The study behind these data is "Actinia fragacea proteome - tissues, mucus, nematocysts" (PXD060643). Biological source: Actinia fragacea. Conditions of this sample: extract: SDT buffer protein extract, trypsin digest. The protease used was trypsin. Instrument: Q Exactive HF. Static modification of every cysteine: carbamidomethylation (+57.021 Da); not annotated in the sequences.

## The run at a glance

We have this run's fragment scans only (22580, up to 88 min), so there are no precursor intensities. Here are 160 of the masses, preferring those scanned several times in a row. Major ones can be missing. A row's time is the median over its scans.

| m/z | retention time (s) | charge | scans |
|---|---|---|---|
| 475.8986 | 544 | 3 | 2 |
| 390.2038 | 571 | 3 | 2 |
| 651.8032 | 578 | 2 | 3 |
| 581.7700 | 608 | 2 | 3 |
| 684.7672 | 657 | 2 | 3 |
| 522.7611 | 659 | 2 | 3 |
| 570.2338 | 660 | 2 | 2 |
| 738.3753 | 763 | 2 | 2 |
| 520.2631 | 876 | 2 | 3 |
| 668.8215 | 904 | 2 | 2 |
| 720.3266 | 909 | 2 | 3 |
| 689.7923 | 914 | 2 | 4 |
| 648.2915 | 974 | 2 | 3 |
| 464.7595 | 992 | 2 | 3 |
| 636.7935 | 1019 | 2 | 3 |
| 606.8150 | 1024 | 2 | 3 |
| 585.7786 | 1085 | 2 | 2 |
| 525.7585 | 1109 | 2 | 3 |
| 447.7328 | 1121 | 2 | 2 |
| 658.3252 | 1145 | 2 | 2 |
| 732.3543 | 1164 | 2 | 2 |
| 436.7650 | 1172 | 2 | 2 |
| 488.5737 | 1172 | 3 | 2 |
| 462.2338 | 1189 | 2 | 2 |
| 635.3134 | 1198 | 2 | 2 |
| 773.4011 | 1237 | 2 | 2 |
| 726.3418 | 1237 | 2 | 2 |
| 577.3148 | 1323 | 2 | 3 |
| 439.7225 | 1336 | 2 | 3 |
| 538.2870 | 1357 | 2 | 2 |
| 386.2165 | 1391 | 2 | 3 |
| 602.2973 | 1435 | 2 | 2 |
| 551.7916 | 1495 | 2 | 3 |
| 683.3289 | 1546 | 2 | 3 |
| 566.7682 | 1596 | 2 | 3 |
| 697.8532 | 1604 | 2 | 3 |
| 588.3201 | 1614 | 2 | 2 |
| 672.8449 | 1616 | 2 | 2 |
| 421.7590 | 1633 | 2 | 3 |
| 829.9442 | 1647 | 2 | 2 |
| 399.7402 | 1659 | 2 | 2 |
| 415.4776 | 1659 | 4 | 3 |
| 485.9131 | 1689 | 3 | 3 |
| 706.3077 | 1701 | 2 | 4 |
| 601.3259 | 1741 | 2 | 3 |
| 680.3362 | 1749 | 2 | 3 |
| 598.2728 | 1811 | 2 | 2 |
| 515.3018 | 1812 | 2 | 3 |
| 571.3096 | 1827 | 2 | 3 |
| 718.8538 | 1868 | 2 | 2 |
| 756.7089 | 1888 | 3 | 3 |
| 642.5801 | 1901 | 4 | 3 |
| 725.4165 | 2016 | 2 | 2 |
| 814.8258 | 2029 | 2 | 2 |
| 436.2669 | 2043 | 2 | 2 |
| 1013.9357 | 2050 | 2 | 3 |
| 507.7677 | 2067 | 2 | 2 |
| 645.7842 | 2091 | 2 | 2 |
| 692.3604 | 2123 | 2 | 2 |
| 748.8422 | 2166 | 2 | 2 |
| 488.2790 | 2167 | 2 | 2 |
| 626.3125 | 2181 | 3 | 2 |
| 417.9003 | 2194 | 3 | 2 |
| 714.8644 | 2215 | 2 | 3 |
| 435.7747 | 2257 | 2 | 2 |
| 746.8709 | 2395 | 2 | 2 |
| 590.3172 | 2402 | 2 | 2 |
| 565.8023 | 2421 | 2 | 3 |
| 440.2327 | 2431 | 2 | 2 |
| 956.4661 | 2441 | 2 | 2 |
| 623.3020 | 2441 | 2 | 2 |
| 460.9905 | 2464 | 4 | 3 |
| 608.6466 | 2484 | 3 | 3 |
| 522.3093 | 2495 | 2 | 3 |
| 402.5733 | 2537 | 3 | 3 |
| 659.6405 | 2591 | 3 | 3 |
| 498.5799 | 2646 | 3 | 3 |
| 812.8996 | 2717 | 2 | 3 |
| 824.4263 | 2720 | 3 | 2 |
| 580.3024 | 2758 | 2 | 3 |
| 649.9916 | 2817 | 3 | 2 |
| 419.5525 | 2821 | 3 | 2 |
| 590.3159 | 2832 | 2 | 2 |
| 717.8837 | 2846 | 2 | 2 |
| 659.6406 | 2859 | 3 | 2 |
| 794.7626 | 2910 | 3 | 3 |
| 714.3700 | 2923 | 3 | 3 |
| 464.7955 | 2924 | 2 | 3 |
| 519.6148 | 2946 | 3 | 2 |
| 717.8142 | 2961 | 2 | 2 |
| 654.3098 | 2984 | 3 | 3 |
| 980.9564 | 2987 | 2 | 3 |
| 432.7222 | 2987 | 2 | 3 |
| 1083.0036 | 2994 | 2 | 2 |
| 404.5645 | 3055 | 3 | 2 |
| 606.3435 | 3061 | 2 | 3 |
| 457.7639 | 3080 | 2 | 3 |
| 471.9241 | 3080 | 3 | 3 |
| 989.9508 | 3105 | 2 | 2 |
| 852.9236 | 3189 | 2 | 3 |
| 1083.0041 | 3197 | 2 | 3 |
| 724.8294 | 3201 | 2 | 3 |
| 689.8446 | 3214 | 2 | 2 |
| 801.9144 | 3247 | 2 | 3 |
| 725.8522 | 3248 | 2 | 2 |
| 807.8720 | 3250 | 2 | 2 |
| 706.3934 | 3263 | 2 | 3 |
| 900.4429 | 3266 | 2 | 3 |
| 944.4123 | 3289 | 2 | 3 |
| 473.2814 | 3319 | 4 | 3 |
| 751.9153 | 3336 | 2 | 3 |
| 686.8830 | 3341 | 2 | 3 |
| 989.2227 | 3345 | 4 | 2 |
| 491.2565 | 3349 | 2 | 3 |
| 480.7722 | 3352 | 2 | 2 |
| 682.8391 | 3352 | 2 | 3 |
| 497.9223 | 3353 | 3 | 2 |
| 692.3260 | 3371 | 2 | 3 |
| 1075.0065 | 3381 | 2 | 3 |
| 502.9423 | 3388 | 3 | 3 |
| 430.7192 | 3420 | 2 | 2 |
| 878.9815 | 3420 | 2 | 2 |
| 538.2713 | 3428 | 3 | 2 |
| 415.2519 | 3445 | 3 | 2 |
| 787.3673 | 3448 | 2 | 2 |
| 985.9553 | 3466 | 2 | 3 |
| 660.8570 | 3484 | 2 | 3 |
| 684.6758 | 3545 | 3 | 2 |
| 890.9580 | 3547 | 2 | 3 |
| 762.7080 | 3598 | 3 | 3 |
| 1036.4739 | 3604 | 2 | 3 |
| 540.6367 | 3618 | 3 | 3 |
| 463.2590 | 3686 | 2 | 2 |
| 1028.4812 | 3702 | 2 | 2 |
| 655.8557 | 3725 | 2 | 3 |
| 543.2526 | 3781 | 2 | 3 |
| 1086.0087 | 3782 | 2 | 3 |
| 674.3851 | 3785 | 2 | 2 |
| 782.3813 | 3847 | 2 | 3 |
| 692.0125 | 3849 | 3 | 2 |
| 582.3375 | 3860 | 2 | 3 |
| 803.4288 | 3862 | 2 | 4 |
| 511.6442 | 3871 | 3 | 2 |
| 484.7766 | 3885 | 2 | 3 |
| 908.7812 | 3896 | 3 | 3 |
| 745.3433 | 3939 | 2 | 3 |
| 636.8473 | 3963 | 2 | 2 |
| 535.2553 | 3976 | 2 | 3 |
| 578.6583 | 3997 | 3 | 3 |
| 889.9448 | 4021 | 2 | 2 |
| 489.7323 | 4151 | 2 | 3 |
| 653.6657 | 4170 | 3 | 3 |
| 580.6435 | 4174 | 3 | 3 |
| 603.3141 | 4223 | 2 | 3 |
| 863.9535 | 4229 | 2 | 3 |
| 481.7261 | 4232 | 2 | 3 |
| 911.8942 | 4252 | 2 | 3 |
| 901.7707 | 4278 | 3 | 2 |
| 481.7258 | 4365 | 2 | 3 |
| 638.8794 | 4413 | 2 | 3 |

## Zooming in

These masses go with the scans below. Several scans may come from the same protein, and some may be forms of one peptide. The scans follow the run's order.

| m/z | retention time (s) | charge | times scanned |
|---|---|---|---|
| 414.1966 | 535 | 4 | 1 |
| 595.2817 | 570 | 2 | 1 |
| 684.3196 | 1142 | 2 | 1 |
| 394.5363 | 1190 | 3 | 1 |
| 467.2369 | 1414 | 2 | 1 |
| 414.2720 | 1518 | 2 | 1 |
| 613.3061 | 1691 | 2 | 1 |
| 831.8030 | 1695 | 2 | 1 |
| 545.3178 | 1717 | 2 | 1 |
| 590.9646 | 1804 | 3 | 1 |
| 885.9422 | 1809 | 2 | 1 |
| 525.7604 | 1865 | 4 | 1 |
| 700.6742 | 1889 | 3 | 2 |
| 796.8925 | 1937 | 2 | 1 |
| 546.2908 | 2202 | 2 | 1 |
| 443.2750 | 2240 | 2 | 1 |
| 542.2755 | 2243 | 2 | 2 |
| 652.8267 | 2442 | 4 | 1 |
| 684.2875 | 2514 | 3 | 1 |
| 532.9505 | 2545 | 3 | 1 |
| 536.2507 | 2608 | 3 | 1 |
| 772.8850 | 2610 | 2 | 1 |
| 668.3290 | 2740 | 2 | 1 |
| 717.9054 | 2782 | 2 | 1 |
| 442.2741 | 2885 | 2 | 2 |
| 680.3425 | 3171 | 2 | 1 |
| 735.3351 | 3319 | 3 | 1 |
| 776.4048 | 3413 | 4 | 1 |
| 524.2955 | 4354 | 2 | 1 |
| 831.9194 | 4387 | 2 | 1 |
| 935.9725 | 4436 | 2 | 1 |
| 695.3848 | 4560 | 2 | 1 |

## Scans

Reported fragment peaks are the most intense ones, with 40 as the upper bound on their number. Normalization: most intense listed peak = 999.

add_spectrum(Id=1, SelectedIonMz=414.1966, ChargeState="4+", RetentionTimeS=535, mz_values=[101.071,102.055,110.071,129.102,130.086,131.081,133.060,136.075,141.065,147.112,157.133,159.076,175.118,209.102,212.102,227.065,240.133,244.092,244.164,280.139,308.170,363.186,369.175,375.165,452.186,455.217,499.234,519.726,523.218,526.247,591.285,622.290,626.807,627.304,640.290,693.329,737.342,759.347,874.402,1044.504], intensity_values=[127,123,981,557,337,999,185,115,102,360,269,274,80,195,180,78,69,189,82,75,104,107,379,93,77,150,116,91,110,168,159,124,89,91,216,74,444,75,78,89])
Peak annotations: 101.071 = Imm-Q, 102.055 = Imm-E, 110.071 = Imm-H, 129.102 = y1-H2O, 130.086 = y1-NH3, 131.081 = a2, 136.075 = Imm-Y, 141.065 = b2-H2O, 147.112 = y1, 159.076 = b2, 209.102 = AH internal, 212.102 = PN internal, 244.092 = DQ internal, 280.139 = AHA internal, 308.170 = HAV internal, 363.186 = y3, 369.175 = y6^2+, 375.165 = PNY internal, 452.186 = DQAH internal, 499.234 = y13^3+, 526.247 = y4, 591.285 = y10^2+, 626.807 = y11^2+, 627.304 = y11^2+ 13C, 640.290 = y5, 737.342 = y6, 874.402 = y7, 1044.504 = y9
Hits:
  SADQAHAVHPNYSEK [very strong, 99%]
Protein: Aspartyl aminopeptidase (LOC116295452, A0A6P8HRV8, Actinia tenebrosa)

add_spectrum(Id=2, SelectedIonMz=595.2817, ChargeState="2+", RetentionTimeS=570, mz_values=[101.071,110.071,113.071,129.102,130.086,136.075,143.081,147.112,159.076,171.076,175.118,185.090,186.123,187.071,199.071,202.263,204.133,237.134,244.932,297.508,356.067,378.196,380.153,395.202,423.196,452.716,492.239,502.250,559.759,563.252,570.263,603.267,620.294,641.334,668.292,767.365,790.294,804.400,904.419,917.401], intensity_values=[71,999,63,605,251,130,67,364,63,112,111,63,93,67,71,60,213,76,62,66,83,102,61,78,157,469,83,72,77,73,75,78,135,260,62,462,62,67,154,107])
Peak annotations: 101.071 = Imm-Q, 110.071 = Imm-H, 129.102 = y1-H2O, 130.086 = y1-NH3, 147.112 = y1, 159.076 = a2, 186.123 = y2-H2O, 187.071 = b2, 204.133 = y2, 237.134 = VH internal, 378.196 = y4, 395.202 = a4, 423.196 = b4, 452.716 = y8^2+, 492.239 = y5, 502.250 = y9^2+, 559.759 = y10^2+, 570.263 = b5, 603.267 = y6-NH3, 620.294 = y6, 767.365 = y7, 904.419 = y8
Hits:
  ADVHFQNSSGK [very strong, 99%]
Protein: Fibronectin type 3 and ankyrin repeat domains protein 1-like (LOC116294808, A0A6P8HPM8, Actinia tenebrosa)

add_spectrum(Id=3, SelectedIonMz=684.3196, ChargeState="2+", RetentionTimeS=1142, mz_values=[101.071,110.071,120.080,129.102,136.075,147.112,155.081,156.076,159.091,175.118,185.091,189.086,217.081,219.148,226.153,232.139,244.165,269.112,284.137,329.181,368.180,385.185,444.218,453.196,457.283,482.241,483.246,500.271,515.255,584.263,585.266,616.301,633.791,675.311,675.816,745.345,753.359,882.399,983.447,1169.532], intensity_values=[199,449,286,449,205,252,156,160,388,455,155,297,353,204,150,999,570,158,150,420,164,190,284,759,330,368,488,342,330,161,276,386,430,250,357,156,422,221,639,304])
Peak annotations: 110.071 = Imm-H, 159.091 = Imm-W, 175.118 = y1, 232.139 = y2, 284.137 = PW internal, 368.180 = y7-H2O^2+, 385.185 = b3, 444.218 = y4, 515.255 = y5, 585.266 = y10^2+, 616.301 = y6, 633.791 = y11^2+, 675.311 = precursor-H2O^2+, 675.816 = precursor-H2O^2+ 13C, 753.359 = y7, 882.399 = y8, 983.447 = y9, 1169.532 = y10
Hits:
  TPWTEHTAPDGR [very strong, 99%]
Protein: Pre-mRNA-processing factor 40 homolog B-like (LOC116307888, A0A6P8JBK3, Actinia tenebrosa)

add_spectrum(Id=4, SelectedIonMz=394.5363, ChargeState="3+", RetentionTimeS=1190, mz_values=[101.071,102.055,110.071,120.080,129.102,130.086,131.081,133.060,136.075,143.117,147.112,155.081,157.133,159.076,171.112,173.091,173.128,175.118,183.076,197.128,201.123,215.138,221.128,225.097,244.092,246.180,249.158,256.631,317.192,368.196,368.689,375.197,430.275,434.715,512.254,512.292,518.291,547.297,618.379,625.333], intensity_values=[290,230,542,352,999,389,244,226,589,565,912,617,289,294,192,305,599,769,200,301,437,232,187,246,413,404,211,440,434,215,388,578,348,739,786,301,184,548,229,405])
Peak annotations: 101.071 = Imm-Q, 102.055 = a1, 110.071 = Imm-H, 173.091 = a2, 175.118 = y1, 183.076 = b2-H2O, 256.631 = y4^2+, 368.196 = y6-H2O^2+, 368.689 = y6-NH3^2+, 375.197 = y3, 434.715 = y7^2+, 512.254 = y4, 625.333 = y5
Hits:
  EALDQLHAER [very strong, 99%]
Protein: Adenosine deaminase (LOC116293184, A0A6P8HN78, Actinia tenebrosa)

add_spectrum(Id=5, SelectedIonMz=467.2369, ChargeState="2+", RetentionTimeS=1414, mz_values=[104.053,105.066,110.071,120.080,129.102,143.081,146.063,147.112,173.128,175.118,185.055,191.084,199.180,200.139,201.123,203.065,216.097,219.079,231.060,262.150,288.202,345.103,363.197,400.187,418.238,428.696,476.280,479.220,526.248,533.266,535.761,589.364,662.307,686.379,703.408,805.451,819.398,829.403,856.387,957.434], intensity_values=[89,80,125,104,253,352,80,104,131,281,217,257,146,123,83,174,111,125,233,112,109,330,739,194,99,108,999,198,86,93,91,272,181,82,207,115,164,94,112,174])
Peak annotations: 175.118 = y1, 203.065 = a2, 231.060 = b2, 262.150 = y2, 345.103 = b3, 363.197 = y3, 476.280 = y4, 589.364 = y5, 686.379 = y6-NH3, 703.408 = y6
Hits:
  DDNLITSR [very strong, 99%]
Protein: Protein/nucleic acid deglycase DJ-1-like (LOC116308103, A0A6P8J3W3, Actinia tenebrosa)
Likely interfering peptide: SMLITGHEDGSVR [z=3] - 219.079 = b2, 418.238 = y4, 533.266 = y5, 662.307 = y6, 856.387 = y8, 957.434 = y9

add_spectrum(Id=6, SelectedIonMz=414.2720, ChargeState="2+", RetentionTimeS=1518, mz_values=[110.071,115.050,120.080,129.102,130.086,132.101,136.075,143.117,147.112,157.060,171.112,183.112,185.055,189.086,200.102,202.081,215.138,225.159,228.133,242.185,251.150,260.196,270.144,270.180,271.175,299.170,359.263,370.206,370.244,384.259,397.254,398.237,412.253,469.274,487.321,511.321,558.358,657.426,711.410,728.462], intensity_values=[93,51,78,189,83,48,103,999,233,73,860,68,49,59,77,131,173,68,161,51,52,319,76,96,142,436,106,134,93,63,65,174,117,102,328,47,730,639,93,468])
Peak annotations: 129.102 = y1-H2O, 130.086 = y1-NH3, 143.117 = a2, 147.112 = y1, 171.112 = b2, 200.102 = AGA internal, 228.133 = VAG internal, 242.185 = a3, 260.196 = y2, 270.180 = b3, 299.170 = AVAG internal, 359.263 = y3, 370.244 = a5, 398.237 = b5, 469.274 = b6, 487.321 = y5, 558.358 = y6, 657.426 = y7, 728.462 = y8
Hits:
  VAVAGAVIK [very strong, 99%]
Protein: DELTA-actitoxin-Afr1d (P0DUW9, Actinia fragacea)

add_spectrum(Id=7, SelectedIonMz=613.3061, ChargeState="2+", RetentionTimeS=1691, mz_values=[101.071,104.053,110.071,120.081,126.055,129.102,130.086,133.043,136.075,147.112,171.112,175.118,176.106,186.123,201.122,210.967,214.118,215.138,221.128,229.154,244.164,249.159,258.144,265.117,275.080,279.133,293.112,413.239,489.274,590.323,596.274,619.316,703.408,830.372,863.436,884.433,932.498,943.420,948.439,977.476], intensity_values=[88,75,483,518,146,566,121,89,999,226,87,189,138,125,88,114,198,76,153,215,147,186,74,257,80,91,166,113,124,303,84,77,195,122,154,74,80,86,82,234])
Peak annotations: 101.071 = Imm-Q, 120.081 = Imm-F, 133.043 = Imm-C(cam), 175.118 = y1, 221.128 = a2, 489.274 = y4, 590.323 = y5, 703.408 = y6, 863.436 = y7, 977.476 = y8
Hits:
  FTNCLTSVQR [very strong, 99%]
Protein: Protein FAM92A-like (LOC116289680, A0A6P8H7T8, Actinia tenebrosa)

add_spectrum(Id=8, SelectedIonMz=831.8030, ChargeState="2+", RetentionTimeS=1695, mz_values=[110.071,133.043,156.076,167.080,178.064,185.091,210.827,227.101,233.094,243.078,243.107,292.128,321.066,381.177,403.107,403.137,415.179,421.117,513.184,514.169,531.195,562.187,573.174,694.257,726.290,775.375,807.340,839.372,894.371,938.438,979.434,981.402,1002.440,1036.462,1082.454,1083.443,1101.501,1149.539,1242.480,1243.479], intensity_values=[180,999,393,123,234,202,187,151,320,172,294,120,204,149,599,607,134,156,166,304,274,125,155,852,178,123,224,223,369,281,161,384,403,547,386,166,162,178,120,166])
Peak annotations: 110.071 = Imm-H, 133.043 = Imm-C(cam), 156.076 = y1, 233.094 = a2, 243.078 = b2-H2O, 243.107 = y2, 292.128 = YQ internal, 321.066 = CC internal, 403.107 = b3-H2O, 403.137 = y3, 421.117 = b3, 513.184 = y4-H2O, 514.169 = y4-NH3, 531.195 = y4, 694.257 = y5, 807.340 = y6, 894.371 = y7, 981.402 = y8, 1082.454 = y9, 1242.480 = y10, 1243.479 = y10 13C
Hits:
  EMCCTSSIYQCSH [very strong, 99%]
Protein: Aspartyl aminopeptidase (LOC116295452, A0A6P8HRV8, Actinia tenebrosa)

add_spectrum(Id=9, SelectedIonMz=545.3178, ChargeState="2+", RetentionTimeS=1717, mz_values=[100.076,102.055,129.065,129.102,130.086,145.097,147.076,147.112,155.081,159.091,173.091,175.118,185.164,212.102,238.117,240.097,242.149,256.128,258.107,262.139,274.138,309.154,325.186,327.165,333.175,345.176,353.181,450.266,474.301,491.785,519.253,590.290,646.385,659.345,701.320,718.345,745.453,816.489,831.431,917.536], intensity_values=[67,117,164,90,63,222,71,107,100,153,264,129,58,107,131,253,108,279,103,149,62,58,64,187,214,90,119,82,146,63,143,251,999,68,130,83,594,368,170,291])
Peak annotations: 145.097 = a2, 155.081 = b2-H2O, 173.091 = b2, 175.118 = y1, 256.128 = b3-H2O, 274.138 = b3, 327.165 = b4-H2O, 345.176 = b4, 450.266 = y9-H2O^2+, 474.301 = y4, 646.385 = y6, 745.453 = y7, 816.489 = y8, 917.536 = y9
Hits:
  ATTAVTASVLR [very strong, 99%]
Protein: Aspartyl aminopeptidase (LOC116295452, A0A6P8HRV8, Actinia tenebrosa)

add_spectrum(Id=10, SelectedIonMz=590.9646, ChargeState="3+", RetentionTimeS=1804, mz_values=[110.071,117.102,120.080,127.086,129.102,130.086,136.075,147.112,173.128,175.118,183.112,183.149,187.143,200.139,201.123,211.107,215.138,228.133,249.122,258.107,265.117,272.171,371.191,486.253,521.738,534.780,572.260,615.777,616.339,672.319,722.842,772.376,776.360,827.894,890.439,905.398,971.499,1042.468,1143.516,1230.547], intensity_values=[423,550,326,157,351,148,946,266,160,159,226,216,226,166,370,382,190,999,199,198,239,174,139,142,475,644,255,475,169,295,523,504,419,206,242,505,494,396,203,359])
Peak annotations: 110.071 = Imm-H, 173.128 = VT-CO internal, 175.118 = y1, 183.112 = VT-H2O internal, 187.143 = TL-CO internal, 200.139 = a2, 201.123 = VT internal, 211.107 = b2-NH3, 215.138 = TL internal, 228.133 = b2, 272.171 = y2, 521.738 = y9^2+, 572.260 = y10^2+, 615.777 = y11^2+, 616.339 = y6, 672.319 = y12^2+, 722.842 = y13^2+, 772.376 = y14^2+, 827.894 = y15-NH3^2+, 1042.468 = y9, 1143.516 = y10, 1230.547 = y11
Hits:
  VQVTLSTHECSGLSPR [very strong, 99%]
Protein: 4a-hydroxytetrahydrobiopterin dehydratase (LOC116287585, A0A6P8H3V6, Actinia tenebrosa)

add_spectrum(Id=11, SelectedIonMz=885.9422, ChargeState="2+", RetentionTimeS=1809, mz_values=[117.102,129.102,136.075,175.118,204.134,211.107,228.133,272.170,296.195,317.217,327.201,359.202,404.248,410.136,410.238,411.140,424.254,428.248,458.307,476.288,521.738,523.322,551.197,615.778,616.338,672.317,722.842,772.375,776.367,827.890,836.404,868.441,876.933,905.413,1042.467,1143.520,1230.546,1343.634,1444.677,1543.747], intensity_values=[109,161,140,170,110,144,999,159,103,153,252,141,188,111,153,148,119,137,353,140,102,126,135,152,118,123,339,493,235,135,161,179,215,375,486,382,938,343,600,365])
The same neutral mass as scan 10, at another charge and at about the same time. Shared peaks include that scan's y9, y9^2+, y10, y11, y11^2+, y12^2+, y13^2+ and y14^2+.
Peak annotations: 175.118 = y1, 211.107 = b2-NH3, 228.133 = b2, 272.170 = y2, 327.201 = b3, 359.202 = y3, 410.238 = b4-H2O, 428.248 = b4, 521.738 = y9^2+, 523.322 = b5-H2O, 615.778 = y11^2+, 616.338 = y6, 672.317 = y12^2+, 722.842 = y13^2+, 772.375 = y14^2+, 776.367 = y7, 827.890 = y15-NH3^2+, 836.404 = y15^2+, 876.933 = precursor-H2O^2+, 905.413 = y8, 1042.467 = y9, 1143.520 = y10, 1230.546 = y11, 1343.634 = y12, 1444.677 = y13, 1543.747 = y14
Hits:
  VQVTLSTHECSGLSPR [very strong, 99%]
Protein: 4a-hydroxytetrahydrobiopterin dehydratase (LOC116287585, A0A6P8H3V6, Actinia tenebrosa)

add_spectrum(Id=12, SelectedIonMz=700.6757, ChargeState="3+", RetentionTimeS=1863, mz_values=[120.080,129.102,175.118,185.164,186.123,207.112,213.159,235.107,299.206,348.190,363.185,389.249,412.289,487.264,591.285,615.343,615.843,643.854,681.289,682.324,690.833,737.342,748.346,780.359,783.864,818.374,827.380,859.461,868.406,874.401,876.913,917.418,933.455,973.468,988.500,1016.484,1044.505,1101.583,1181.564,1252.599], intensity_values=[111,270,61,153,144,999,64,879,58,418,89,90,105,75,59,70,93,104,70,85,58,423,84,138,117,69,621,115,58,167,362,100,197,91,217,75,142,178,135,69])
Against scan 1, this peptide measures about 446.25 Da heavier. Shared peaks include that scan's y3, y6, y7, y9 and y10^2+.
Peak annotations: 120.080 = Imm-F, 129.102 = y1-H2O, 185.164 = LV-CO internal, 207.112 = a2, 213.159 = LV internal, 235.107 = b2, 348.190 = b3, 363.185 = y3, 591.285 = y10^2+, 682.324 = y12-NH3^2+, 690.833 = y12^2+, 737.342 = y6, 748.346 = y13^2+, 783.864 = y14^2+, 818.374 = y15-H2O^2+, 827.380 = y15^2+, 868.406 = y16-NH3^2+, 874.401 = y7, 876.913 = y16^2+, 933.455 = y17^2+, 973.468 = y8, 1044.505 = y9, 1181.564 = y10, 1252.599 = y11
Hits:
  SFLVSADQAHAVHPNYSEK [very strong, 99%]
Protein: Aspartyl aminopeptidase (LOC116295452, A0A6P8HRV8, Actinia tenebrosa)

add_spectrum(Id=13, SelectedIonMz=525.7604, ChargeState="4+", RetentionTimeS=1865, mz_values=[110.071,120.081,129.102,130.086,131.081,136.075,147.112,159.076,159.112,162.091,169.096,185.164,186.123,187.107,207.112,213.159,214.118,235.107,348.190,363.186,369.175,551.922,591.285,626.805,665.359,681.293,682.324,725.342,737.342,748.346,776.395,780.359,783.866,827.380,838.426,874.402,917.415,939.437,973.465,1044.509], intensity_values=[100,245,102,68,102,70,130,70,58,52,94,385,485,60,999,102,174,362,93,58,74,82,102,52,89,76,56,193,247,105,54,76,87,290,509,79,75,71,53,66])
The same neutral mass as scan 12, at another charge and at about the same time. Recurring here: that scan's y6, y7, y8, y9, y10^2+, y13^2+, y14^2+ and y15^2+.
Peak annotations: 110.071 = Imm-H, 120.081 = Imm-F, 129.102 = y1-H2O, 130.086 = y1-NH3, 131.081 = SA-CO internal, 136.075 = Imm-Y, 147.112 = y1, 159.076 = SA internal, 159.112 = VS-CO internal, 169.096 = VS-H2O internal, 185.164 = LV-CO internal, 187.107 = VS internal, 207.112 = a2, 213.159 = LV internal, 235.107 = b2, 348.190 = b3, 363.186 = y3, 369.175 = y6^2+, 551.922 = y15^3+, 591.285 = y10^2+, 626.805 = y11^2+, 682.324 = y12-NH3^2+, 737.342 = y6, 748.346 = y13^2+, 783.866 = y14^2+, 827.380 = y15^2+, 874.402 = y7, 973.465 = y8, 1044.509 = y9
Hits:
  SFLVSADQAHAVHPNYSEK [very strong, 99%]
Protein: Aspartyl aminopeptidase (LOC116295452, A0A6P8HRV8, Actinia tenebrosa)

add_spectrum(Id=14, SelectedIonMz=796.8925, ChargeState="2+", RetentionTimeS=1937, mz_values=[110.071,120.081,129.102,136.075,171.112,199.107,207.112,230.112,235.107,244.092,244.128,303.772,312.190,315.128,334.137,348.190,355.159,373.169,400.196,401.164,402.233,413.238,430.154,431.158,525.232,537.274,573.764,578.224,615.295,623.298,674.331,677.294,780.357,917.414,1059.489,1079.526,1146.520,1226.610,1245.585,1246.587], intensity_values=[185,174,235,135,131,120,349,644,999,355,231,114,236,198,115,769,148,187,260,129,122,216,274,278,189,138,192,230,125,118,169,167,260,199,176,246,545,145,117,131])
Compared with scan 12, this peptide measures about 507.23 Da lighter. Shared peaks include scan 12's b2 and b3. Moved by the same mass, divided by the ion's charge: that scan's y6 to 230.112 (y2 here), y9 to 537.274 (y5 here), y10 to 674.331 (y6 here), y15^2+ to 573.764 (y11^2+ here), y16^2+ to 623.298 (y12^2+ here).
Peak annotations: 110.071 = Imm-H, 120.081 = Imm-F, 171.112 = AV internal, 207.112 = a2, 230.112 = y2, 235.107 = b2, 244.092 = DQ internal, 315.128 = ADQ internal, 348.190 = b3, 373.169 = VSAD internal, 537.274 = y5, 573.764 = y11^2+, 623.298 = y12^2+, 674.331 = y6, 1059.489 = y10, 1146.520 = y11, 1226.610 = b12, 1245.585 = y12, 1246.587 = y12 13C
Hits:
  SFLVSADQAHAVHPN [very strong, 99%]
Protein: Aspartyl aminopeptidase (LOC116295452, A0A6P8HRV8, Actinia tenebrosa)

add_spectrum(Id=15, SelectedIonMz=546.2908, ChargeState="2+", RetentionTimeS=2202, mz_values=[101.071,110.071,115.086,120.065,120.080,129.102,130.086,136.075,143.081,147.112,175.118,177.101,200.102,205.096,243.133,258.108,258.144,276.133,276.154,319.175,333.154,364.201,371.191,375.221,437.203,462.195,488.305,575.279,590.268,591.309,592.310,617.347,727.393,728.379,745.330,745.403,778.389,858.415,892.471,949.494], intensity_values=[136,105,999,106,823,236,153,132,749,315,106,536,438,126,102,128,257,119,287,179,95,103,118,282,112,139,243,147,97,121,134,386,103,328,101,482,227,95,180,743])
Peak annotations: 101.071 = Imm-Q, 115.086 = a2, 120.080 = Imm-F, 129.102 = y1-H2O, 130.086 = y1-NH3, 143.081 = b2, 147.112 = y1, 177.101 = GF-CO internal, 200.102 = b3, 205.096 = GF internal, 243.133 = EL internal, 258.108 = QE internal, 258.144 = y2-H2O, 276.133 = FQ internal, 276.154 = y2, 333.154 = GFQ internal, 364.201 = y6-H2O^2+, 371.191 = QEL internal, 375.221 = y3, 462.195 = GFQE internal, 488.305 = y4, 617.347 = y5, 727.393 = y6-H2O, 728.379 = y6-NH3, 745.403 = y6, 892.471 = y7, 949.494 = y8
Hits:
  AAGFQELVEK [very strong, 99%]
Protein: Aspartyl aminopeptidase (LOC116295452, A0A6P8HRV8, Actinia tenebrosa)

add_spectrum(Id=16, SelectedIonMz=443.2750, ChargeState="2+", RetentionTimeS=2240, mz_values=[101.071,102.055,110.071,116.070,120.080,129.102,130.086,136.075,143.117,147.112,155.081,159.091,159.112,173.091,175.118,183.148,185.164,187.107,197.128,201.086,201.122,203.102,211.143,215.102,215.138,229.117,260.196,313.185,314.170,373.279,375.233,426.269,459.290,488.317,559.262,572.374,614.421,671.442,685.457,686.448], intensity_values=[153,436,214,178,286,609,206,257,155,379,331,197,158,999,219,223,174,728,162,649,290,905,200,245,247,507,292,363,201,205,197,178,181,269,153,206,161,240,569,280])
Peak annotations: 101.071 = Imm-Q, 102.055 = Imm-E, 129.102 = y1-H2O, 130.086 = y1-NH3, 147.112 = y1, 173.091 = a2, 201.086 = b2, 260.196 = y2, 313.185 = ALQ internal, 314.170 = EAL internal, 373.279 = y3, 426.269 = ALQL internal, 614.421 = y5, 685.457 = y6
Hits:
  AEALQLLK [very strong, 98%]
Protein: Pre-mRNA-processing factor 40 homolog B-like (LOC116307888, A0A6P8JBK3, Actinia tenebrosa)

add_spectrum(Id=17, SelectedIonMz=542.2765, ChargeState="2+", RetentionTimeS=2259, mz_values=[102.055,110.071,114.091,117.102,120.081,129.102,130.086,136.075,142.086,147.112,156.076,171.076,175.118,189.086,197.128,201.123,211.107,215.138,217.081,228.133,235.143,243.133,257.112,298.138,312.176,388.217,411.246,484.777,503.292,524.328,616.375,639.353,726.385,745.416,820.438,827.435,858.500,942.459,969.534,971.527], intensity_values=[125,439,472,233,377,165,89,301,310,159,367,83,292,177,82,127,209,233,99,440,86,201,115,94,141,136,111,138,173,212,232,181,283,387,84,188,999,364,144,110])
Peak annotations: 110.071 = Imm-H, 114.091 = a1, 142.086 = b1, 175.118 = y1, 257.112 = b2, 312.176 = y2, 411.246 = y3, 524.328 = y4, 639.353 = y5, 726.385 = y6, 827.435 = y7, 942.459 = y8
Hits:
  (ac)-VDTSDLVHR [very strong, 99%]
Protein: Uncharacterized protein LOC116296661 (LOC116296661, A0A6P8I7A6, Actinia tenebrosa)

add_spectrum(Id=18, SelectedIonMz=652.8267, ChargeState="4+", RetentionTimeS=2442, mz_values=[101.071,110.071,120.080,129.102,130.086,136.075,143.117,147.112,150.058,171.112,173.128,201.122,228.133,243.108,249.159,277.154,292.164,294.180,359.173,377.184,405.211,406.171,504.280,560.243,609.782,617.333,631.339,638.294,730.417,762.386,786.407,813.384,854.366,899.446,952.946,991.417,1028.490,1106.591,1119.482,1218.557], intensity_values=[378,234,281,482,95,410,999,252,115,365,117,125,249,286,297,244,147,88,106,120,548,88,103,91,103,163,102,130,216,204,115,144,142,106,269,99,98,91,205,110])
Peak annotations: 101.071 = Imm-Q, 110.071 = Imm-H, 120.080 = Imm-F, 129.102 = y1-H2O, 130.086 = y1-NH3, 136.075 = Imm-Y, 143.117 = a2, 147.112 = y1, 171.112 = b2, 228.133 = b3, 243.108 = GGQ internal, 277.154 = y2-NH3, 292.164 = YK internal, 294.180 = y2, 406.171 = GGQY internal, 560.243 = y10^2+, 609.782 = y11^2+, 638.294 = y5, 813.384 = y23^3+, 854.366 = y7, 952.946 = y18^2+, 991.417 = y8, 1119.482 = y10, 1218.557 = y11
Hits:
  AVGGQYKPGNGFTIVGAHTDSPCFK [strong, 90%]
Protein: Aspartyl aminopeptidase (LOC116295452, A0A6P8HRV8, Actinia tenebrosa)

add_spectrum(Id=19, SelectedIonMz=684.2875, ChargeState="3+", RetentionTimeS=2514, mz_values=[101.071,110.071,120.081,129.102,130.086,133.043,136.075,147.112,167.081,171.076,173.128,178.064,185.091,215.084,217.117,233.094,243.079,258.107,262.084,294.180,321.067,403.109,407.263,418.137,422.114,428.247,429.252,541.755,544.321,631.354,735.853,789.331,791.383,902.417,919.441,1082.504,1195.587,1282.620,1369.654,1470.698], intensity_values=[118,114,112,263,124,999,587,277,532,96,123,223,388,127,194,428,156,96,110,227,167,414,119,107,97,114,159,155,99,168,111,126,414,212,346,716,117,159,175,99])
Against scan 8, the neutral mass is about 388.25 Da heavier. Shifted by that mass: that scan's y1 to 544.321 (y4 here), y2 to 631.354 (y5 here), y3 to 791.383 (y6 here), y4 to 919.441 (y7 here), y5 to 1082.504 (y8 here).
Peak annotations: 101.071 = Imm-Q, 110.071 = Imm-H, 120.081 = Imm-F, 129.102 = y1-H2O, 130.086 = y1-NH3, 133.043 = Imm-C(cam), 136.075 = Imm-Y, 147.112 = y1, 233.094 = a2, 243.079 = b2-H2O, 262.084 = CT internal, 294.180 = y2, 321.067 = CC internal, 403.109 = b3-H2O, 407.263 = y3, 422.114 = CCT internal, 541.755 = y8^2+, 544.321 = y4, 631.354 = y5, 735.853 = y12^2+, 791.383 = y6, 902.417 = y7-NH3, 919.441 = y7, 1082.504 = y8, 1195.587 = y9, 1282.620 = y10, 1369.654 = y11, 1470.698 = y12
Hits:
  EMCCTSSIYQCSHLFK [very strong, 99%]
Protein: Aspartyl aminopeptidase (LOC116295452, A0A6P8HRV8, Actinia tenebrosa)

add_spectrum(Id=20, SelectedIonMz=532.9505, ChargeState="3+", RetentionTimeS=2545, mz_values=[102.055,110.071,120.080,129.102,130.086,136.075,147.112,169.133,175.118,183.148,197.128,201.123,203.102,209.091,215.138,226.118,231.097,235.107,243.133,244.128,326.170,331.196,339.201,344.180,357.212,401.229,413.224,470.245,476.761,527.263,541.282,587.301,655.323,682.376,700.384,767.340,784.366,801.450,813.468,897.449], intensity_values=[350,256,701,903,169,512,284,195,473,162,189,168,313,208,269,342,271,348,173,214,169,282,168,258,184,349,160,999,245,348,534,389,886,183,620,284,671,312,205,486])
Peak annotations: 102.055 = Imm-E, 110.071 = Imm-H, 175.118 = y1, 197.128 = LT-H2O internal, 203.102 = TE-CO internal, 215.138 = LT internal, 226.118 = b2-H2O, 231.097 = TE internal, 243.133 = EI internal, 244.128 = b2, 326.170 = LTE-H2O internal, 339.201 = b3-H2O, 344.180 = LTE internal, 357.212 = b3, 413.224 = y3, 470.245 = y4, 541.282 = y5, 587.301 = b5, 655.323 = y6, 682.376 = b6-H2O, 700.384 = b6, 767.340 = y7-NH3, 784.366 = y7, 813.468 = b7, 897.449 = y8
Hits:
  DKLTEILENAGTHR [very strong, 99%]
Protein: RNA helicase (LOC116298175, A0A6P8I1J2, Actinia tenebrosa)

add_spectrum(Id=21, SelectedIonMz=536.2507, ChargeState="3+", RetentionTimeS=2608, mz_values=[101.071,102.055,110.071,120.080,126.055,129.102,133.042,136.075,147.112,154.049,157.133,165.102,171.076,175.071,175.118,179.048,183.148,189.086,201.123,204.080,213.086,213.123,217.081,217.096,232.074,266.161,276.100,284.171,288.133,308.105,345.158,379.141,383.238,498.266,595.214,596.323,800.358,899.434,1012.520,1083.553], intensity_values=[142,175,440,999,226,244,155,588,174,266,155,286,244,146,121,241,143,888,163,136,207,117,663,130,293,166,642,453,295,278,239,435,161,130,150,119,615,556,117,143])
Peak annotations: 102.055 = Imm-E, 110.071 = Imm-H, 120.080 = Imm-F, 129.102 = y1-H2O, 133.042 = Imm-C(cam), 147.112 = y1, 189.086 = a2, 204.080 = CA-CO internal, 217.081 = b2, 232.074 = CA internal, 266.161 = y2-H2O, 284.171 = y2, 308.105 = FC internal, 345.158 = CAI internal, 379.141 = FCA internal, 383.238 = y3, 498.266 = y4, 595.214 = b5, 899.434 = y8, 1012.520 = y9, 1083.553 = y10
Hits:
  SEFCAIVGNMDVHK [very strong, 99%]
Protein: Calcineurin subunit B type 1 (LOC116295216, A0A6P8HR40, Actinia tenebrosa)

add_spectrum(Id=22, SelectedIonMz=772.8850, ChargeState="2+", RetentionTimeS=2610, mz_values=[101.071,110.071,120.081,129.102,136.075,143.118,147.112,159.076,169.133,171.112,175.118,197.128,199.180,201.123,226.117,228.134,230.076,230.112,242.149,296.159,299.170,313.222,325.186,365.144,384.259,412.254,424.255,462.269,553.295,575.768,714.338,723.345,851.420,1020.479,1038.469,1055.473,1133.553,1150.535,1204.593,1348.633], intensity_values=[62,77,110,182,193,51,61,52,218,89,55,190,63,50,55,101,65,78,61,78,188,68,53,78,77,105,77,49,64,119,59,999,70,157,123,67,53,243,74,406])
Peak annotations: 120.081 = Imm-F, 169.133 = a2, 175.118 = y1, 197.128 = b2, 296.159 = PPT internal, 575.768 = y10^2+, 714.338 = y13-H2O^2+, 723.345 = y13^2+, 851.420 = y7, 1150.535 = y10, 1348.633 = y12
Hits:
  VPPTPSDSEEAIFR [strong, 85%]
  something else [very weak, 15%]
Protein: RNA helicase (LOC116298175, A0A6P8I1J2, Actinia tenebrosa)

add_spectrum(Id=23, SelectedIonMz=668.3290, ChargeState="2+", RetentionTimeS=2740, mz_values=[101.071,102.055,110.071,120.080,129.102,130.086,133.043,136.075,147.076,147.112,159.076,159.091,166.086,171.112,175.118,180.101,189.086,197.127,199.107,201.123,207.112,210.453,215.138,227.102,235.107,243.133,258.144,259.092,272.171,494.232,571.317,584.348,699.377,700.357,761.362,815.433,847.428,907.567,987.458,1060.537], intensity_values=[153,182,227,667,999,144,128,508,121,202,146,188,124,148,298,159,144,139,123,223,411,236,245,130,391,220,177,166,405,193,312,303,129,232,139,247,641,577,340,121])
Peak annotations: 102.055 = Imm-E, 120.080 = Imm-F, 175.118 = y1, 189.086 = b2, 272.171 = y2, 571.317 = y5, 700.357 = y6, 847.428 = y7, 1060.537 = y9
Hits:
  STSNVFEGLEPR [very strong, 99%]
Protein: Fibronectin type 3 and ankyrin repeat domains protein 1-like (LOC116294808, A0A6P8HPM8, Actinia tenebrosa)

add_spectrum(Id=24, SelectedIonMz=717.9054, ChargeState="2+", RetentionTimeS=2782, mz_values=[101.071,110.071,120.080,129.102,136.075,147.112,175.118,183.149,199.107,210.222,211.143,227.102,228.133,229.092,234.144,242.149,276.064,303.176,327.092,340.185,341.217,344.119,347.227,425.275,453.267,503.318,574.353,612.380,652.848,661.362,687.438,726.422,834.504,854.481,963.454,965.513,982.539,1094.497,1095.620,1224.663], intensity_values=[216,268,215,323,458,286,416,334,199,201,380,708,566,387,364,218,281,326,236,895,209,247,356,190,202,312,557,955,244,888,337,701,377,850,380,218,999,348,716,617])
Peak annotations: 101.071 = Imm-Q, 175.118 = y1, 183.149 = a2, 199.107 = PE-CO internal, 211.143 = b2, 227.102 = PE internal, 228.133 = VQ internal, 242.149 = LQ internal, 303.176 = y2, 340.185 = b3, 341.217 = LVQ internal, 425.275 = a4, 453.267 = b4, 612.380 = y5, 652.848 = y11-NH3^2+, 661.362 = y11^2+, 726.422 = y6, 854.481 = y7, 965.513 = y8-NH3, 982.539 = y8, 1095.620 = y9, 1224.663 = y10
Hits:
  LPELQQNPLVQR [very strong, 99%]
Protein: Calcineurin subunit B type 1 (LOC116295216, A0A6P8HR40, Actinia tenebrosa)

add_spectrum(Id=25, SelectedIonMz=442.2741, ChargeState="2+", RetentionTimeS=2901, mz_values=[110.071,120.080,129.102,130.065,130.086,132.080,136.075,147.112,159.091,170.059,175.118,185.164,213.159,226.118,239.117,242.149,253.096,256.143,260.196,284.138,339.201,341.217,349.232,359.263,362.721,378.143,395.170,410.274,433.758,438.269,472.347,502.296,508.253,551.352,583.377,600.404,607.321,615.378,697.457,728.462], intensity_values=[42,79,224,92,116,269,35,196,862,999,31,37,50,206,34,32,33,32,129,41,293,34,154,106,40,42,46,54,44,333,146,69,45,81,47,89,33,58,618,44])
Peak annotations: 129.102 = y1-H2O, 130.086 = y1-NH3, 147.112 = y1, 159.091 = Imm-W, 185.164 = IV-CO internal, 213.159 = IV internal, 226.118 = PQ internal, 242.149 = QI internal, 256.143 = a2, 260.196 = y2, 284.138 = b2, 339.201 = PQI internal, 341.217 = QIV internal, 349.232 = y6^2+, 359.263 = y3, 395.170 = b3-NH3, 433.758 = precursor-NH3^2+, 438.269 = PQIV internal, 472.347 = y4, 508.253 = b4-NH3, 551.352 = PQIVI internal, 583.377 = y5-NH3, 600.404 = y5, 607.321 = b5-NH3, 697.457 = y6
Hits:
  WPQIVIK [very strong, 99%]
Protein: Chromobox protein homolog 1-like (LOC116296719, A0A6P8HZ00, Actinia tenebrosa)

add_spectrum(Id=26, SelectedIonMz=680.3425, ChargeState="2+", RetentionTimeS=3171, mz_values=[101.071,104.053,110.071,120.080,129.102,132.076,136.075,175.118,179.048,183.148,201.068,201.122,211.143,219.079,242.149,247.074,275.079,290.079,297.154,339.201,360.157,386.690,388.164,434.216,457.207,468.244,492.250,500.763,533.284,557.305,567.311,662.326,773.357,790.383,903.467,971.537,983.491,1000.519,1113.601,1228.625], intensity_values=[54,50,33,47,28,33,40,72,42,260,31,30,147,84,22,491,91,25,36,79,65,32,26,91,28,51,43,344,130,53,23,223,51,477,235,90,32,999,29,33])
Peak annotations: 101.071 = Imm-Q, 104.053 = Imm-M, 175.118 = y1, 183.148 = IP-CO internal, 211.143 = IP internal, 219.079 = a2, 242.149 = LQ internal, 247.074 = b2, 339.201 = PLQ internal, 360.157 = b3, 386.690 = y6-H2O^2+, 434.216 = y3, 457.207 = b4, 468.244 = PLQE internal, 492.250 = y8-NH3^2+, 500.763 = y8^2+, 533.284 = y4, 557.305 = y9^2+, 567.311 = PLQEV internal, 662.326 = y5, 773.357 = y6-NH3, 790.383 = y6, 903.467 = y7, 983.491 = y8-NH3, 1000.519 = y8, 1113.601 = y9, 1228.625 = y10
Hits:
  MDIPLQEVCVR [very strong, 99%]
Protein: Aspartyl aminopeptidase (LOC116295452, A0A6P8HRV8, Actinia tenebrosa)

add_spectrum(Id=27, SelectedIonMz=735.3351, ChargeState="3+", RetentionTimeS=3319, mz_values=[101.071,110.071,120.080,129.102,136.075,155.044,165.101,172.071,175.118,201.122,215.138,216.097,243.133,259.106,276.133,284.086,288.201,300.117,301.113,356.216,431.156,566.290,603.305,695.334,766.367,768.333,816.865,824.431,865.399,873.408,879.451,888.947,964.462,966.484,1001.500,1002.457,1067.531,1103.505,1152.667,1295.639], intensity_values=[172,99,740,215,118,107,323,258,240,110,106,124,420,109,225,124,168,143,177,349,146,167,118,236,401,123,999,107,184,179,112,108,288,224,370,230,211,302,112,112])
Peak annotations: 110.071 = Imm-H, 120.080 = Imm-F, 155.044 = b2-NH3, 172.071 = b2, 175.118 = y1, 201.122 = SL internal, 215.138 = EI-CO internal, 243.133 = EI internal, 284.086 = b3-NH3, 288.201 = y2, 300.117 = PSD internal, 301.113 = b3, 431.156 = PSDM internal, 603.305 = y5, 768.333 = y13^2+, 816.865 = y14^2+, 865.399 = y7, 873.408 = y15^2+, 1002.457 = y8, 1103.505 = y9
Hits:
  GNEASLPSDMVTHFDADEIR [very strong, 99%]
Protein: Calcineurin subunit B type 1 (LOC116295216, A0A6P8HR40, Actinia tenebrosa)

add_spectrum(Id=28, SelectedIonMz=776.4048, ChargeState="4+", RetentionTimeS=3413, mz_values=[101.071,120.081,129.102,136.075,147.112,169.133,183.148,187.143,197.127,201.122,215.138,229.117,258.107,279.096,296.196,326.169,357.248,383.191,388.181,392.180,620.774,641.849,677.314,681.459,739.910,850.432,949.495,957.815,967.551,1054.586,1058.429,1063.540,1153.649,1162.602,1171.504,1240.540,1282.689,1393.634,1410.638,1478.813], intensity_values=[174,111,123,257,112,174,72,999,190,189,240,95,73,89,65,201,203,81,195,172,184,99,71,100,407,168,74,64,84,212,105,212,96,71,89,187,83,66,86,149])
Peak annotations: 101.071 = Imm-Q, 120.081 = Imm-F, 129.102 = y1-H2O, 136.075 = Imm-Y, 147.112 = y1, 187.143 = a2, 197.127 = b2-H2O, 201.122 = SI internal, 215.138 = b2, 229.117 = VE internal, 258.107 = QE internal, 326.169 = b3-NH3, 357.248 = y3, 641.849 = y12^2+, 681.459 = y6, 739.910 = y14^2+, 967.551 = y9, 1054.586 = y10, 1153.649 = y11, 1282.689 = y12, 1478.813 = y14
Hits:
  TIQEGINFDKYDSIPVEVSGDNPVKPIK [strong, 90%]
Protein: RNA helicase (LOC116298175, A0A6P8I1J2, Actinia tenebrosa)
Likely interfering peptide: YDLVNVSCTELIK [z=2] - 279.096 = b2, 392.180 = b3, 850.432 = y7, 949.495 = y8, 1063.540 = y9, 1162.602 = y10

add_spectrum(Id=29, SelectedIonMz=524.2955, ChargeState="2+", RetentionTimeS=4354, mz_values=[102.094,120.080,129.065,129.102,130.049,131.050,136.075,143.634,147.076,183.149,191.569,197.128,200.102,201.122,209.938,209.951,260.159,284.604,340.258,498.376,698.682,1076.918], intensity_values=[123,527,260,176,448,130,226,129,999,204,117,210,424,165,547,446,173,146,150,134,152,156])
Peak annotations: 120.080 = Imm-F, 129.065 = b2, 130.049 = y1-NH3, 147.076 = y1, 200.102 = b3, 260.159 = y2
Hits:
  GAALTFNILQ [moderate, 70%]
  something else [very weak, 30%]
Protein: DELTA-actitoxin-Afr1d (P0DUW9, Actinia fragacea), if the peptide is right

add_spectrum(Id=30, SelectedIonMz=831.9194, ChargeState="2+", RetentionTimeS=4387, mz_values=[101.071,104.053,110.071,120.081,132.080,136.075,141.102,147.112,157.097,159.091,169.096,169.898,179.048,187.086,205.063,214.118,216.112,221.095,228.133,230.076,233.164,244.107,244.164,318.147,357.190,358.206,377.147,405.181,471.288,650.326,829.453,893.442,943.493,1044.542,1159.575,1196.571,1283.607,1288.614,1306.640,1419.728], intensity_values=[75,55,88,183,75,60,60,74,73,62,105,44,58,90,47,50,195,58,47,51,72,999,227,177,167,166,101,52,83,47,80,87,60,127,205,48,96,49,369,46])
Peak annotations: 104.053 = Imm-M, 120.081 = Imm-F, 147.112 = y1, 159.091 = Imm-W, 216.112 = a2, 228.133 = LN internal, 244.107 = b2, 244.164 = y2, 357.190 = b3, 358.206 = y3, 471.288 = y4, 829.453 = y7, 943.493 = y8, 1044.542 = y9, 1159.575 = y10, 1288.614 = b11-NH3, 1306.640 = y11, 1419.728 = y12
Hits:
  GWIFDTNNMLLNPK [very strong, 99%]
Protein: COP9 signalosome complex subunit 8-like (LOC116306147, A0A6P8IY16, Actinia tenebrosa)

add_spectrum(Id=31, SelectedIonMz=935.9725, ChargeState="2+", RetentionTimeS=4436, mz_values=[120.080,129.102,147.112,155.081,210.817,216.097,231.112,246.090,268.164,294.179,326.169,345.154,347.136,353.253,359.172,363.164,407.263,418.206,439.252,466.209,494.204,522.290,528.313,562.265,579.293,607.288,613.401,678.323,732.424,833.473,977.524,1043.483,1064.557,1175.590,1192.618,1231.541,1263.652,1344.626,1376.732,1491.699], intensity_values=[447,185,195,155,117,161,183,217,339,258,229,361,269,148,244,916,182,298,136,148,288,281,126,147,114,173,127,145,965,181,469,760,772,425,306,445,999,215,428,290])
Peak annotations: 120.080 = Imm-F, 129.102 = y1-H2O, 147.112 = y1, 216.097 = TN internal, 231.112 = b2-H2O, 246.090 = NM internal, 294.179 = y2, 326.169 = PLD internal, 345.154 = b3-H2O, 347.136 = TNM internal, 359.172 = NML internal, 363.164 = b3, 407.263 = y3, 439.252 = PLDL internal, 466.209 = a4, 494.204 = b4, 522.290 = y4, 579.293 = a5, 607.288 = b5, 678.323 = b6, 732.424 = y6, 833.473 = y7, 977.524 = y9, 1064.557 = y10, 1175.590 = y11-NH3, 1192.618 = y11, 1263.652 = y12, 1376.732 = y13
Hits:
  FTNMLAQSGSTPLDLFK picked at isotope +1 [very strong, 99%]
Protein: Pre-mRNA-processing factor 40 homolog B-like (LOC116307888, A0A6P8JBK3, Actinia tenebrosa)

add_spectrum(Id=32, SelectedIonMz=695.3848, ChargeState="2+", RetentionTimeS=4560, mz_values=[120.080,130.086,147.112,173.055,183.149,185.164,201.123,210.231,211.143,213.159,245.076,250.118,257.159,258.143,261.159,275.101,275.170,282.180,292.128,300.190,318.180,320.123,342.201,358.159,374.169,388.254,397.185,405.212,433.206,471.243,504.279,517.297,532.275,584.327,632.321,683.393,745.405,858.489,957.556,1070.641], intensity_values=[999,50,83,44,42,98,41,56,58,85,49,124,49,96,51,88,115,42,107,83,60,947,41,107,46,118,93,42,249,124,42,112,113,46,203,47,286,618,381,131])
Peak annotations: 120.080 = Imm-F, 130.086 = y1-NH3, 147.112 = y1, 173.055 = b2, 185.164 = LV-CO internal, 213.159 = LV internal, 245.076 = DE internal, 257.159 = y2-H2O, 258.143 = y2-NH3, 261.159 = FL internal, 275.170 = y2, 292.128 = a3, 318.180 = GFL internal, 320.123 = b3, 342.201 = LLD internal, 358.159 = LDE internal, 388.254 = y3, 405.212 = a4, 433.206 = b4, 471.243 = LLDE internal, 504.279 = a5, 517.297 = y4, 532.275 = b5, 632.321 = y5, 745.405 = y6, 858.489 = y7, 957.556 = y8, 1070.641 = y9
Hits:
  DGFLVLLDELQK [very strong, 99%]
Protein: Pre-mRNA-processing factor 40 homolog B-like (LOC116307888, A0A6P8JBK3, Actinia tenebrosa)

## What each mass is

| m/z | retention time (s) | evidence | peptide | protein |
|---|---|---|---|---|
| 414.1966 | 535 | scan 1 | SADQAHAVHPNYSEK | Aspartyl aminopeptidase (A0A6P8HRV8) |
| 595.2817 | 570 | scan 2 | ADVHFQNSSGK | Fibronectin type 3 and ankyrin repeat domains protein 1-like (A0A6P8HPM8) |
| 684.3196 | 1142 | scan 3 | TPWTEHTAPDGR | Pre-mRNA-processing factor 40 homolog B-like (A0A6P8JBK3) |
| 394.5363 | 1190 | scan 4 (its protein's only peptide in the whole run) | EALDQLHAER | Adenosine deaminase (A0A6P8HN78) (rests on one peptide) |
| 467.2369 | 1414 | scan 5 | DDNLITSR | Protein/nucleic acid deglycase DJ-1-like (A0A6P8J3W3) |
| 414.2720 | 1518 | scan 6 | VAVAGAVIK | DELTA-actitoxin-Afr1d (P0DUW9) |
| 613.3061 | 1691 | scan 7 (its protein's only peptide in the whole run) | FTNCLTSVQR | Protein FAM92A-like (A0A6P8H7T8) (rests on one peptide) |
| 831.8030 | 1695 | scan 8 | EMCCTSSIYQCSH | Aspartyl aminopeptidase (A0A6P8HRV8) |
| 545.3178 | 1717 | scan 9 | ATTAVTASVLR | Aspartyl aminopeptidase (A0A6P8HRV8) |
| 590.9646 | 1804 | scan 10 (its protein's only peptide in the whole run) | VQVTLSTHECSGLSPR | 4a-hydroxytetrahydrobiopterin dehydratase (A0A6P8H3V6) (rests on one peptide) |
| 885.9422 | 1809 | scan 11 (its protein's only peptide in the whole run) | VQVTLSTHECSGLSPR | 4a-hydroxytetrahydrobiopterin dehydratase (A0A6P8H3V6) (rests on one peptide) |
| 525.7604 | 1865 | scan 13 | SFLVSADQAHAVHPNYSEK | Aspartyl aminopeptidase (A0A6P8HRV8) |
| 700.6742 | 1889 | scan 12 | SFLVSADQAHAVHPNYSEK | Aspartyl aminopeptidase (A0A6P8HRV8) |
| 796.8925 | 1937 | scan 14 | SFLVSADQAHAVHPN | Aspartyl aminopeptidase (A0A6P8HRV8) |
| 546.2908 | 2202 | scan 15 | AAGFQELVEK | Aspartyl aminopeptidase (A0A6P8HRV8) |
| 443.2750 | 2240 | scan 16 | AEALQLLK | Pre-mRNA-processing factor 40 homolog B-like (A0A6P8JBK3) |
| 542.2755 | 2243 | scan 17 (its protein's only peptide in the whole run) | (ac)-VDTSDLVHR | Uncharacterized protein LOC116296661 (A0A6P8I7A6) (rests on one peptide) |
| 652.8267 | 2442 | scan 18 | AVGGQYKPGNGFTIVGAHTDSPCFK | Aspartyl aminopeptidase (A0A6P8HRV8) |
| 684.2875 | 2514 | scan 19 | EMCCTSSIYQCSHLFK | Aspartyl aminopeptidase (A0A6P8HRV8) |
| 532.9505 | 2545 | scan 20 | DKLTEILENAGTHR | RNA helicase (A0A6P8I1J2) |
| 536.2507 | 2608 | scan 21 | SEFCAIVGNMDVHK | Calcineurin subunit B type 1 (A0A6P8HR40) |
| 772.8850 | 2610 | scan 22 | VPPTPSDSEEAIFR | RNA helicase (A0A6P8I1J2) |
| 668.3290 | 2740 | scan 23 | STSNVFEGLEPR | Fibronectin type 3 and ankyrin repeat domains protein 1-like (A0A6P8HPM8) |
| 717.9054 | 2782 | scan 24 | LPELQQNPLVQR | Calcineurin subunit B type 1 (A0A6P8HR40) |
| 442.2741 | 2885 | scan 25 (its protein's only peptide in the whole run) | WPQIVIK | Chromobox protein homolog 1-like (A0A6P8HZ00) (rests on one peptide) |
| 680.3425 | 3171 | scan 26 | MDIPLQEVCVR | Aspartyl aminopeptidase (A0A6P8HRV8) |
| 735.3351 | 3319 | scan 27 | GNEASLPSDMVTHFDADEIR | Calcineurin subunit B type 1 (A0A6P8HR40) |
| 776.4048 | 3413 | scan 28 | TIQEGINFDKYDSIPVEVSGDNPVKPIK | RNA helicase (A0A6P8I1J2) |
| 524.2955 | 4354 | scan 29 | GAALTFNILQ (uncertain) | DELTA-actitoxin-Afr1d (P0DUW9), if the peptide is right |
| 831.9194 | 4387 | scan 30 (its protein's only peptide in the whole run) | GWIFDTNNMLLNPK | COP9 signalosome complex subunit 8-like (A0A6P8IY16) (rests on one peptide) |
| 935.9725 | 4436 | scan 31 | FTNMLAQSGSTPLDLFK picked at isotope +1 | Pre-mRNA-processing factor 40 homolog B-like (A0A6P8JBK3) |
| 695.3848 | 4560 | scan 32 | DGFLVLLDELQK | Pre-mRNA-processing factor 40 homolog B-like (A0A6P8JBK3) |

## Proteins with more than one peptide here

- Scans 1, 8, 9, 12, 13, 14, 15, 18, 19 and 26: 9 peptides of Aspartyl aminopeptidase (LOC116295452, A0A6P8HRV8, Actinia tenebrosa). These scans cover residues 41-50, 74-98, 344-362, 386-396, 402-412 and 448-463 of its 479 residues.
- Scans 2 and 23: 2 peptides of Fibronectin type 3 and ankyrin repeat domains protein 1-like (LOC116294808, A0A6P8HPM8, Actinia tenebrosa). These scans cover residues 63-74 and 165-175 of its 380 residues.
- Scans 3, 16, 31 and 32: 4 peptides of Pre-mRNA-processing factor 40 homolog B-like (LOC116307888, A0A6P8JBK3, Actinia tenebrosa). These scans cover residues 164-175, 462-469, 523-534 and 557-573 of its 797 residues.
- Scans 20, 22 and 28: 3 peptides of RNA helicase (LOC116298175, A0A6P8I1J2, Actinia tenebrosa). These scans cover residues 272-313 and 553-566 of its 754 residues.
- Scans 21, 24 and 27: 3 peptides of Calcineurin subunit B type 1 (LOC116295216, A0A6P8HR40, Actinia tenebrosa). These scans cover residues 2-21, 46-57 and 151-164 of its 170 residues.